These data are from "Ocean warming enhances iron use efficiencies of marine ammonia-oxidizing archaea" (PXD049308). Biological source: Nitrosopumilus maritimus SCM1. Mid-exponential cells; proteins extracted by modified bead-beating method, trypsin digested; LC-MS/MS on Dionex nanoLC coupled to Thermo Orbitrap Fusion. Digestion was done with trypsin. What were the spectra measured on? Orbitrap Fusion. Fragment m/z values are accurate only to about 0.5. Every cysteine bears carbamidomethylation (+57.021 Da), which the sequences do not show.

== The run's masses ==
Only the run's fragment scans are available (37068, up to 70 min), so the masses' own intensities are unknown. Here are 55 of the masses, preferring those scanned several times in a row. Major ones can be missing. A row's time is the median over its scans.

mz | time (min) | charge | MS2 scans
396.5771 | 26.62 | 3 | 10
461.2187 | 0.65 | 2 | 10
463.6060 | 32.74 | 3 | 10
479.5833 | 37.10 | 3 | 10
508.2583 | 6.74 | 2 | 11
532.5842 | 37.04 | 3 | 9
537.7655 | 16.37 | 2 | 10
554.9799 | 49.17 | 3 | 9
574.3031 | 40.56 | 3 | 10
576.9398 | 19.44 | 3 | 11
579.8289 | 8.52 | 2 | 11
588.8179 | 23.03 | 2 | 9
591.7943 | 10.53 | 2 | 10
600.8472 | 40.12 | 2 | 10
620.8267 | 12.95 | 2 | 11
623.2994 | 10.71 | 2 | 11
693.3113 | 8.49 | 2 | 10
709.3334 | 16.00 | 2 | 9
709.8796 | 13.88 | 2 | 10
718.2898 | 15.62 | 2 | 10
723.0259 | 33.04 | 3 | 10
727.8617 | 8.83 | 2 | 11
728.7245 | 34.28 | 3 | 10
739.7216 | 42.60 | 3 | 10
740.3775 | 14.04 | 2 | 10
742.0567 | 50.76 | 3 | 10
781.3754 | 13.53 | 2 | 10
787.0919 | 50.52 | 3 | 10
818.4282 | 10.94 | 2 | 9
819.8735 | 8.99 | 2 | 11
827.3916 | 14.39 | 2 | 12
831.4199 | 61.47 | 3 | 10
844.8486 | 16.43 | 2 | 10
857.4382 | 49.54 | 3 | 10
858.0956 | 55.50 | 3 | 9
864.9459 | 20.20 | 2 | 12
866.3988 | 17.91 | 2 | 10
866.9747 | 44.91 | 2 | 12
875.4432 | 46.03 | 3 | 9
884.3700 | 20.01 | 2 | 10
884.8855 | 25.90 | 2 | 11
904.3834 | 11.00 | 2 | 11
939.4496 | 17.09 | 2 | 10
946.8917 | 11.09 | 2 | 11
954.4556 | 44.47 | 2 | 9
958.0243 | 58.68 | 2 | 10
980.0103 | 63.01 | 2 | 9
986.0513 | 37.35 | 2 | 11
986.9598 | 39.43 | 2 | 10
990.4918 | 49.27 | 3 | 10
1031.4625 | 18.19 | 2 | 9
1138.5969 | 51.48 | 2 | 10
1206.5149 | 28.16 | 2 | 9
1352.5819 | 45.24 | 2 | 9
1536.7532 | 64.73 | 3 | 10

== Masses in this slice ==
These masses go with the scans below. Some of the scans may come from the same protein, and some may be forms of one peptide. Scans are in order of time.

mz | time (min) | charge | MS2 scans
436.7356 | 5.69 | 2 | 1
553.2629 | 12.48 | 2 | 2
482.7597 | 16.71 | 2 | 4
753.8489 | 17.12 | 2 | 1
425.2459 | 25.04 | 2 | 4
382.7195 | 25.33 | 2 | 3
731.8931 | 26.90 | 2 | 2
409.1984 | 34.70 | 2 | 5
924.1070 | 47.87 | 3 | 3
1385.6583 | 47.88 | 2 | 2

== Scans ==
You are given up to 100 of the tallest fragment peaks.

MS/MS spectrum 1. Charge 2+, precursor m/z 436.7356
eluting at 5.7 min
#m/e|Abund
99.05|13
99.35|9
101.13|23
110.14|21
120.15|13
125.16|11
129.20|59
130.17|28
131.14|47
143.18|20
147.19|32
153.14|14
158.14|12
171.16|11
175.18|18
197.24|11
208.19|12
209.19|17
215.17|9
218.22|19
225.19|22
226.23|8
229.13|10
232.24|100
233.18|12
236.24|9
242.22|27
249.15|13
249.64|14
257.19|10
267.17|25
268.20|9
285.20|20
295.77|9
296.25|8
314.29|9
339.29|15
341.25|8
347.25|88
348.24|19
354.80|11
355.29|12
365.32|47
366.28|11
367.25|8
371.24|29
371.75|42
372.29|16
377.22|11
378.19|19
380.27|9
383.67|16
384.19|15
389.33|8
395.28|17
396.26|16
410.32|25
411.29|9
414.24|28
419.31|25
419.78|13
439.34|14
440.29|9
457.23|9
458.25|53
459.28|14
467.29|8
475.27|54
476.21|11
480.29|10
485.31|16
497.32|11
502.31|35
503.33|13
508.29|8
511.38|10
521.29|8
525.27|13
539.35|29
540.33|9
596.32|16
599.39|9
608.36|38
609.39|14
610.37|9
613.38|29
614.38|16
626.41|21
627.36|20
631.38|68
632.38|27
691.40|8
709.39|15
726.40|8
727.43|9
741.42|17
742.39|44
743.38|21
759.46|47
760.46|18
Candidate peptides: {"LQEHFAK": "almost certain, 99%"}
Protein: Glyceraldehyde-3-phosphate dehydrogenase (NAD(P)(+)) (Phosphorylating) (Nmar_0831, A9A5L6)
Identified fragments:
347.25 y3-18
631.38 y5
129.20 y1-18
759.46 y6
365.32 y3
502.31 y4
147.19 y1
371.24 b3
632.38 y5+i
242.22 b2
225.19 b2-17
110.14 immonium H
218.22 y2
760.46 y6+i
709.39 b6-17
120.15 immonium F
503.33 y4+i
366.28 y3+i
508.29 b4
726.40 b6

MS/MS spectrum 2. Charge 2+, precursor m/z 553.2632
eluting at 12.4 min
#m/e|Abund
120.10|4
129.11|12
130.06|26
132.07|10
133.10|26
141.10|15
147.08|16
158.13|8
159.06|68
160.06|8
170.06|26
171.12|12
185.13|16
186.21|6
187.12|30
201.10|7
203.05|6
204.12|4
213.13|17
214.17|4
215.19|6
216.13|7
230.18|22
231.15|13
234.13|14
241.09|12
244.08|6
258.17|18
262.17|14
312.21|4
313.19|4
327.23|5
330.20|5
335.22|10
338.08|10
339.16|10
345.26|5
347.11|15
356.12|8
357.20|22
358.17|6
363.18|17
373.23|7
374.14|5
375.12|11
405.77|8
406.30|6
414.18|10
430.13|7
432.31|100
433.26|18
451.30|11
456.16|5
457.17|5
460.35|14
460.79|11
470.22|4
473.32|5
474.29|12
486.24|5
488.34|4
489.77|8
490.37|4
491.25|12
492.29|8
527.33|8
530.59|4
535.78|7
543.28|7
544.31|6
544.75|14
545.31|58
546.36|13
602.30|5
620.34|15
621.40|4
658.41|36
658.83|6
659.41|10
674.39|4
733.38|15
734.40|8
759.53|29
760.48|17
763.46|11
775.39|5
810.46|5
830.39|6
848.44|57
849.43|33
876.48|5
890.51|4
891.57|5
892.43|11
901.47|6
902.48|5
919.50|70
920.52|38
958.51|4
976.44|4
Candidate peptides: {"WADIEQTDK": "almost certain, 99%"}
Protein: Glyceraldehyde-3-phosphate dehydrogenase (NAD(P)(+)) (Phosphorylating) (Nmar_0831, A9A5L6)
Identified fragments:
919.50 y8
848.44 y7
920.52 y8+i
849.43 y7+i
230.18 a2
258.17 b2
363.18 y3
147.08 y1
620.34 y5
733.38 y6
262.17 y2
460.35 y8^2
129.11 y1-18
474.29 y4-17
491.25 y4
734.40 y6+i
373.23 b3
830.39 y7-18
901.47 y8-18
486.24 b4
473.32 y4-18
602.30 y5-18
621.40 y5+i

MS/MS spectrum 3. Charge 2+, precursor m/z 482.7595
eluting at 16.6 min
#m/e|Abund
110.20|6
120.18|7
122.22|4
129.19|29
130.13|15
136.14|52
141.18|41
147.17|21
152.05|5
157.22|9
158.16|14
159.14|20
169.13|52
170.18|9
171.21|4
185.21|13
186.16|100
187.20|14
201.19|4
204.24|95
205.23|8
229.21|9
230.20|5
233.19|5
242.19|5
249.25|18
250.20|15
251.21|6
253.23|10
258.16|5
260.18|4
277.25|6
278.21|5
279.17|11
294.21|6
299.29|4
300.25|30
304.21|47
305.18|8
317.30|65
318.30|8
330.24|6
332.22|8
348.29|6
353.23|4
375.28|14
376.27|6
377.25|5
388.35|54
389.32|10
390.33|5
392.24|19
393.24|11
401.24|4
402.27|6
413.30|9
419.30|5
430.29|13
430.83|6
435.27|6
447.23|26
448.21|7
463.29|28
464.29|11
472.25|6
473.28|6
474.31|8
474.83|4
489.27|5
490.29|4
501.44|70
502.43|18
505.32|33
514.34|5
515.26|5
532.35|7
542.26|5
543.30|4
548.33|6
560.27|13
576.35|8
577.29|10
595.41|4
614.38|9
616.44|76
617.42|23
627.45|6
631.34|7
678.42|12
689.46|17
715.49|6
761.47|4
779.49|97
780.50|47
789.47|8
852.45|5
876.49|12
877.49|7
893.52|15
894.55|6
Candidate peptides: {"ANYDLAIGK": "almost certain, 99%"}
Protein: Glyceraldehyde-3-phosphate dehydrogenase (NAD(P)(+)) (Phosphorylating) (Nmar_0831, A9A5L6)
Identified fragments:
186.16 b2
779.49 y7
204.24 y2
616.44 y6
501.44 y5
317.30 y3
388.35 y4
169.13 b2-17
136.14 immonium Y
780.50 y7+i
129.19 y1-18
447.23 b4-17 or y8^2
617.42 y6+i
147.17 y1
502.43 y5+i
893.52 y8
158.16 a2
560.27 b5-17
876.49 y8-17
389.32 y4+i
577.29 b5
332.22 b3-17
631.34 b6-17
877.49 y8-17+i
894.55 y8+i
299.29 y3-18

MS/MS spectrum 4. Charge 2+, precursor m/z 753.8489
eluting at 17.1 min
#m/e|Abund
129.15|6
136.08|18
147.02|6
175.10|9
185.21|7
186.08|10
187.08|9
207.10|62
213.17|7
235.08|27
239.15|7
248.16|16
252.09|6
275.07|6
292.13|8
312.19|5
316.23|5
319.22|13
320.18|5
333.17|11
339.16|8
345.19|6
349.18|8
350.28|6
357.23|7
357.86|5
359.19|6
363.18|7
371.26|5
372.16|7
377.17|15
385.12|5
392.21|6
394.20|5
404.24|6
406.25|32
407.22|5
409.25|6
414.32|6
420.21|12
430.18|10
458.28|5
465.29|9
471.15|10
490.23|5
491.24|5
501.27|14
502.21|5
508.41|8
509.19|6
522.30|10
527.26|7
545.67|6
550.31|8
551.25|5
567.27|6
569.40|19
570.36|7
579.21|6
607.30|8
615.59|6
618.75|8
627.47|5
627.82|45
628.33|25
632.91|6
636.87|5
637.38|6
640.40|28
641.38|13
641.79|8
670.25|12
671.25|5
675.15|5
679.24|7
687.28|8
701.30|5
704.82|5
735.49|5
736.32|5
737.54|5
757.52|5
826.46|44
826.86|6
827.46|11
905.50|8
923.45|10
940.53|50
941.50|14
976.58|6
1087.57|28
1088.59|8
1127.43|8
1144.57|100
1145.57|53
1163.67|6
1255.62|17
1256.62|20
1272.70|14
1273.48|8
Candidate peptides: {"AYQGFNADAYSATK": "almost certain, 99%"}
Protein: Short-chain dehydrogenase/reductase SDR (Nmar_0026, A9A517)
Identified fragments:
1144.57 y11
207.10 a2
1145.57 y11+i
940.53 y9
627.82 y12-18^2
826.46 y8
406.25 y4
1087.57 y10
640.40 y6
235.08 b2
569.40 y5
136.08 immonium Y
1255.62 y12-17
248.16 y2
1272.70 y12
941.50 y9+i
319.22 y3
641.38 y6+i
420.21 b4
923.45 y9-17
1088.59 y10+i
550.31 b5-17
363.18 b3
570.36 y5+i
567.27 b5
129.15 y1-18
392.21 a4
345.19 b3-18
636.87 y12^2
407.22 y4+i

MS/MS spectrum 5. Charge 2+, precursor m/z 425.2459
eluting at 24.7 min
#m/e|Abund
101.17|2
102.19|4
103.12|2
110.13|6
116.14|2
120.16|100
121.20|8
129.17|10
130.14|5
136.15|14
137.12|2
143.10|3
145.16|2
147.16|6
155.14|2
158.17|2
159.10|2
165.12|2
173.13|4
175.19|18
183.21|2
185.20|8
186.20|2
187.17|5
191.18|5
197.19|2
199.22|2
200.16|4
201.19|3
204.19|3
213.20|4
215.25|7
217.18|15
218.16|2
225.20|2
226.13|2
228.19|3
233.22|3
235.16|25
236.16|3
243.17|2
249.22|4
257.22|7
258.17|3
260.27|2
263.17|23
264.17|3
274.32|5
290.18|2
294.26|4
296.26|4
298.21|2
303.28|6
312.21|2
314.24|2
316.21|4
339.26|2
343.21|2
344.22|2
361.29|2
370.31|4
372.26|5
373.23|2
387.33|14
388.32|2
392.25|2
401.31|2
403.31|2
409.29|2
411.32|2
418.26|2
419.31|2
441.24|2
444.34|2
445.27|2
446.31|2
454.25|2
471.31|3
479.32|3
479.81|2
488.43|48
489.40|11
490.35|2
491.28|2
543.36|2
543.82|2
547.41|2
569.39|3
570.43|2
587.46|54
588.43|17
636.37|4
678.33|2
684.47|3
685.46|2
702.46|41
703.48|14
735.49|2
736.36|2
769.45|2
Candidate peptides: {"FDVTLVR": "almost certain, 99%"}
Protein: Glyceraldehyde-3-phosphate dehydrogenase (NAD(P)(+)) (Phosphorylating) (Nmar_0831, A9A5L6)
Identified fragments:
587.46 y5
488.43 y4
702.46 y6
235.16 a2
263.17 b2
175.19 y1
588.43 y5+i
703.48 y6+i
387.33 y3
489.40 y4+i
257.22 y2-17
274.32 y2
370.31 y3-17
684.47 y6-18
471.31 y4-17
569.39 y5-18
445.27 b4-18
344.22 b3-18
388.32 y3+i
158.17 y1-17

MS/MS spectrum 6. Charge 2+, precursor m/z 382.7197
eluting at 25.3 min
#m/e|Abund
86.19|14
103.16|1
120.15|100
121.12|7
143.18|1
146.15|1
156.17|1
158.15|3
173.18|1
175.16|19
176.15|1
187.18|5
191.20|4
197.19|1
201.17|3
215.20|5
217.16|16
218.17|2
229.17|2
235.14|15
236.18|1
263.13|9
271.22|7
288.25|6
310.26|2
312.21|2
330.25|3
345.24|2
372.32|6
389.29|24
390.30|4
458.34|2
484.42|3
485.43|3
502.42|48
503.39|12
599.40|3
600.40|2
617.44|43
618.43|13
Candidate peptides: unidentified

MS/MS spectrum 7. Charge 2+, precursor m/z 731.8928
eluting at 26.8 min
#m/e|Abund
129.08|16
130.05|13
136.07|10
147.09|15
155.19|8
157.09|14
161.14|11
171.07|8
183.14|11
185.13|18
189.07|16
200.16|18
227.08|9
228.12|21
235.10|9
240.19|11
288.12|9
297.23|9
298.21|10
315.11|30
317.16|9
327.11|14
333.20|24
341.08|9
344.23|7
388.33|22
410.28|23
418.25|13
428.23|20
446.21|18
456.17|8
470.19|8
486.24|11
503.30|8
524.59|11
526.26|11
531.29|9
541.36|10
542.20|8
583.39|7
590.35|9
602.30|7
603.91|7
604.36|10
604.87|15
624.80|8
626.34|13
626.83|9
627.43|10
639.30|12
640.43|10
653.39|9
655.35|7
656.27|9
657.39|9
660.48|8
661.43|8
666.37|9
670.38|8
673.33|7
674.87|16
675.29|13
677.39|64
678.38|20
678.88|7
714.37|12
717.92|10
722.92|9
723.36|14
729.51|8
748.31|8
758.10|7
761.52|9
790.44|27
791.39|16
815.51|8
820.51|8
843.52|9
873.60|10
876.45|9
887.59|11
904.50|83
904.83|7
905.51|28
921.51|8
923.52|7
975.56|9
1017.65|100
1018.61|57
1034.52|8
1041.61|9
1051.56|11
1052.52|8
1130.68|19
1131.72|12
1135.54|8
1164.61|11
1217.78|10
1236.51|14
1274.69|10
Candidate peptides: {"TSGSIINISSDAGLK": "almost certain, 99%"}
Protein: Short-chain dehydrogenase/reductase SDR (Nmar_0026, A9A517)
Identified fragments:
1017.65 y10
904.50 y9
677.39 y7
1018.61 y10+i
315.11 b4-18
790.44 y8
333.20 b4
388.33 y4
228.12 b3-18
428.23 b5-18
678.38 y7+i
1130.68 y11
446.21 b5
189.07 b2
791.39 y8+i
147.09 y1
418.25 a5
1131.72 y11+i
486.24 y5-17
161.14 a2
1274.69 y13
1217.78 y12
541.36 b6-18
873.60 b9
531.29 a6
317.16 y3
722.92 p-18^2
590.35 y6
503.30 y5
171.07 b2-18
673.33 b7
655.35 b7-18

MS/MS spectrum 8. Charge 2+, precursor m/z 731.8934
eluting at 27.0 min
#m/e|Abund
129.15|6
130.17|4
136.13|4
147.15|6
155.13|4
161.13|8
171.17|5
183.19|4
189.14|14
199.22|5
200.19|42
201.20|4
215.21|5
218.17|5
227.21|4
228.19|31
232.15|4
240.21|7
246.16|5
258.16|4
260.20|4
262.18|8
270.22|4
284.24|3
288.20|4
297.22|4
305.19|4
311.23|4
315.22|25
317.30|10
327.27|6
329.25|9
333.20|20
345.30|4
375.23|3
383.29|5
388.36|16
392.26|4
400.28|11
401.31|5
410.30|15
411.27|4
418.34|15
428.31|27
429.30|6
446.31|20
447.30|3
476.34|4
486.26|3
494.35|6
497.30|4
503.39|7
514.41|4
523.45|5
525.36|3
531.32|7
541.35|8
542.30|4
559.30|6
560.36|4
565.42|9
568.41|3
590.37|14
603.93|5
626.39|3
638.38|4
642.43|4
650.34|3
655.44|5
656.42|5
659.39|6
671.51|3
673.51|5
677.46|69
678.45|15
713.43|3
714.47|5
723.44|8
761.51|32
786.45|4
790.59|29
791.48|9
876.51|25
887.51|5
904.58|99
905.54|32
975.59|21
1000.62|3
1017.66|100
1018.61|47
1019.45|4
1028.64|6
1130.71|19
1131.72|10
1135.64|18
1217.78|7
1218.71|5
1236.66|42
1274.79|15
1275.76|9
Same precursor as scan 7 and at about the same time. Recurring here: scan 7's y6, y7, y8, y9, y10, y11, y12 and y13.
Candidate peptides: {"TSGSIINISSDAGLK": "almost certain, 99%"}
Protein: Short-chain dehydrogenase/reductase SDR (Nmar_0026, A9A517)
Identified fragments:
1017.66 y10
904.58 y9
677.46 y7
1018.61 y10+i
905.54 y9+i
228.19 b3-18
790.59 y8
428.31 b5-18
315.22 b4-18
446.31 b5
333.20 b4
1130.71 y11
388.36 y4
1274.79 y13
678.45 y7+i
418.34 a5
189.14 b2
590.37 y6
317.30 y3
1131.72 y11+i
791.48 y8+i
1275.76 y13+i
541.35 b6-18
161.13 a2
1217.78 y12
503.39 y5
531.32 a6
147.15 y1
659.39 y7-18
129.15 y1-18
656.42 b7-17
246.16 b3
887.51 y9-17
673.51 b7
218.17 a3
1218.71 y12+i
171.17 b2-18
655.44 b7-18
260.20 y2
786.45 b8
305.19 a4
1000.62 y10-17
447.30 b5+i

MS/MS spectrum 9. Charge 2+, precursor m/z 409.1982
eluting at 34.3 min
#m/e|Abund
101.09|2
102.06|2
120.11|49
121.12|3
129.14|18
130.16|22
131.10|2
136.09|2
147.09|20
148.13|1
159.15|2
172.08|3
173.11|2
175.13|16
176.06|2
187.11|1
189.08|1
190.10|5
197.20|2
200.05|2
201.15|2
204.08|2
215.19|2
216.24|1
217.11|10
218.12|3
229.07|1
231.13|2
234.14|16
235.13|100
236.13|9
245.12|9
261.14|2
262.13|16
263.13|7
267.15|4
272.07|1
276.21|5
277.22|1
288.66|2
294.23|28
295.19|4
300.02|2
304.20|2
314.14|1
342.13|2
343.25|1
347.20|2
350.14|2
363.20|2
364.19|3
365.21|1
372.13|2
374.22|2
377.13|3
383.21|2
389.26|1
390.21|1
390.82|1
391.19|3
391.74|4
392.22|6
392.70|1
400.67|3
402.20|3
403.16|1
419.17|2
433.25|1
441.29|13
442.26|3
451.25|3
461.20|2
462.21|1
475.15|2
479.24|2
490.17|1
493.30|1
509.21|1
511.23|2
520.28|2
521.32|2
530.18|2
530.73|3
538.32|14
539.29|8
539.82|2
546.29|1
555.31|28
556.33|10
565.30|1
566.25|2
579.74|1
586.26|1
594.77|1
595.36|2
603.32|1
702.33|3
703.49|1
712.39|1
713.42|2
Candidate peptides: unidentified

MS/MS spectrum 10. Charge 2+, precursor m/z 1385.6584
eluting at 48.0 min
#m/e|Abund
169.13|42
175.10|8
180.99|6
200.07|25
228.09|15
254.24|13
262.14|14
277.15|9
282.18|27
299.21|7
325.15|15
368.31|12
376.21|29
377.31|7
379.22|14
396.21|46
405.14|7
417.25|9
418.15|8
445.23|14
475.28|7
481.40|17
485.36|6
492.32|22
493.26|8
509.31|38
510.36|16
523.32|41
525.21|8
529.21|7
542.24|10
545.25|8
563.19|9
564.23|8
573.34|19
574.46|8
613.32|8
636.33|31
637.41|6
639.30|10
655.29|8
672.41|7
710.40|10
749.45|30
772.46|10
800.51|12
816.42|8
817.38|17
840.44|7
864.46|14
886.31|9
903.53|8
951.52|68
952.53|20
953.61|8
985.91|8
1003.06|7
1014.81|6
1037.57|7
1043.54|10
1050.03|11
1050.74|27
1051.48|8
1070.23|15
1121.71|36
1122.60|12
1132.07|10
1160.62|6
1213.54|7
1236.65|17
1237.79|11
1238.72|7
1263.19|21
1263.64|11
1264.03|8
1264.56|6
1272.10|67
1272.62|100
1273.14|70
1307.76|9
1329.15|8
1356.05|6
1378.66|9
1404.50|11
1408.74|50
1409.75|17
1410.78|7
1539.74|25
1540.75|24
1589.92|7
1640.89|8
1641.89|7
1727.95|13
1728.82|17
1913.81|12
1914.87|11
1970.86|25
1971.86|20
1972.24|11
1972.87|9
Candidate peptides: {"NLPAIYQGGESTMGDDAVSDLLFNSR": "almost certain, 99%"}
Protein: Glyceraldehyde-3-phosphate dehydrogenase (NAD(P)(+)) (Phosphorylating) (Nmar_0831, A9A5L6)
Identified fragments:
951.52 y8
1272.10 y24^2
1408.74 y13
396.21 b4
523.32 y4
509.31 b5
1121.71 y10
636.33 y5
749.45 y6
376.21 y3
200.07 a2
1970.86 y19
1539.74 y14
1540.75 y14+i
492.32 b5-17
1263.19 y24-18^2
1971.86 y19+i
952.53 y8+i
1409.75 y13+i
481.40 a5
1236.65 y11
510.36 b5+i
228.09 b2
325.15 b3
262.14 y2
864.46 y7
379.22 b4-17
1727.95 y16
368.31 a4
800.51 b7
1122.60 y10+i
1913.81 y18
1237.79 y11+i
1050.03 y20^2
1914.87 y18+i
1043.54 b10
772.46 a7
175.10 y1
1640.89 y15
985.91 y19^2
493.26 b5-17+i
655.29 b6-17
1641.89 y15+i
377.31 y3+i
1213.54 b12-18
840.44 b8-17
672.41 b6
637.41 y5+i

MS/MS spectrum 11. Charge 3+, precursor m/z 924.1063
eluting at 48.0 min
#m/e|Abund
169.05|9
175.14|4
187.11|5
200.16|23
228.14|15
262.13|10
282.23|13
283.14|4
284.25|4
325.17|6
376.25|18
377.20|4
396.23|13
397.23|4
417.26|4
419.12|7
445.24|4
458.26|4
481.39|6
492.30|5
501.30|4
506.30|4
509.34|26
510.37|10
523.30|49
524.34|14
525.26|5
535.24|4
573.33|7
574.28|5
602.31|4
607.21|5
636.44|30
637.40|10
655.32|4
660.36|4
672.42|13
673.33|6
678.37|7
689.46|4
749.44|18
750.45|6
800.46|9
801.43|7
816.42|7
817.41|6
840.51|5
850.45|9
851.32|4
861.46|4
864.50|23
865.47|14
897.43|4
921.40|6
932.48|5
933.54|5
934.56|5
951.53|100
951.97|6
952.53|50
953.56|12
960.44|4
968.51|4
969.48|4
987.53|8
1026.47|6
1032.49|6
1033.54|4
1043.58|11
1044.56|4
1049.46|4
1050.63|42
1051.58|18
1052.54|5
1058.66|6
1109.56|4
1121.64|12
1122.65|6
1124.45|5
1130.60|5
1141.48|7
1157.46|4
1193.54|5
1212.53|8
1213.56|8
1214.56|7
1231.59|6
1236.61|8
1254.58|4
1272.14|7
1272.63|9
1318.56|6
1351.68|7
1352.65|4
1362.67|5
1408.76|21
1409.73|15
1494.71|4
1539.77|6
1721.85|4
Same neutral mass as scan 10, in a different charge state and at about the same time. Recurring here: that scan's y6, y7, y8, y10, y11, y13, y14 and y24^2.
Candidate peptides: {"NLPAIYQGGESTMGDDAVSDLLFNSR": "almost certain, 99%"}
Protein: Glyceraldehyde-3-phosphate dehydrogenase (NAD(P)(+)) (Phosphorylating) (Nmar_0831, A9A5L6)
Identified fragments:
951.53 y8
523.30 y4
1050.63 y9
636.44 y5
509.34 b5
864.50 y7
200.16 a2
1408.76 y13
376.25 y3
749.44 y6
1051.58 y9+i
1409.73 y13+i
228.14 b2
524.34 y4+i
865.47 y7+i
672.42 b6
396.23 b4
1121.64 y10
1043.58 b10
262.13 y2
510.37 b5+i
637.40 y5+i
800.46 b7
1236.61 y11
816.42 b16-18^2
1272.14 y24^2
1351.68 y12
1122.65 y10+i
325.17 b3
481.39 a5
750.45 y6+i
1231.59 b12
673.33 b6+i
1539.77 y14
1130.60 b11
933.54 y8-18
492.30 b5-17
840.51 b8-17
1362.67 b13
506.30 y4-17
175.14 y1
377.20 y3+i
397.23 b4+i
1352.65 y12+i
1044.56 b10+i

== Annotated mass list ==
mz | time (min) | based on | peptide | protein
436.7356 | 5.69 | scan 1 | LQEHFAK | Glyceraldehyde-3-phosphate dehydrogenase (NAD(P)(+)) (Phosphorylating) (A9A5L6)
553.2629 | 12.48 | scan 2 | WADIEQTDK | Glyceraldehyde-3-phosphate dehydrogenase (NAD(P)(+)) (Phosphorylating) (A9A5L6)
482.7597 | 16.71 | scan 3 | ANYDLAIGK | Glyceraldehyde-3-phosphate dehydrogenase (NAD(P)(+)) (Phosphorylating) (A9A5L6)
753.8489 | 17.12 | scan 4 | AYQGFNADAYSATK | Short-chain dehydrogenase/reductase SDR (A9A517)
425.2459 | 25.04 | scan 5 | FDVTLVR | Glyceraldehyde-3-phosphate dehydrogenase (NAD(P)(+)) (Phosphorylating) (A9A5L6)
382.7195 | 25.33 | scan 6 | unknown | -
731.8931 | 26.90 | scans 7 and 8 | TSGSIINISSDAGLK | Short-chain dehydrogenase/reductase SDR (A9A517)
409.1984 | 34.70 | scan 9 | unknown | -
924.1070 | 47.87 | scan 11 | NLPAIYQGGESTMGDDAVSDLLFNSR | Glyceraldehyde-3-phosphate dehydrogenase (NAD(P)(+)) (Phosphorylating) (A9A5L6)
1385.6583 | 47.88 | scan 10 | NLPAIYQGGESTMGDDAVSDLLFNSR | Glyceraldehyde-3-phosphate dehydrogenase (NAD(P)(+)) (Phosphorylating) (A9A5L6)

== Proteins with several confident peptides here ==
- Scans 1, 2, 3, 5, 10 and 11: 5 peptides of Glyceraldehyde-3-phosphate dehydrogenase (NAD(P)(+)) (Phosphorylating) (Nmar_0831, A9A5L6). These scans cover residues 100-134, 165-171, 173-181 and 342-348 of its 350 residues.
- Scans 4, 7 and 8: 2 peptides of Short-chain dehydrogenase/reductase SDR (Nmar_0026, A9A517). These scans cover residues 150-178 of its 269 residues.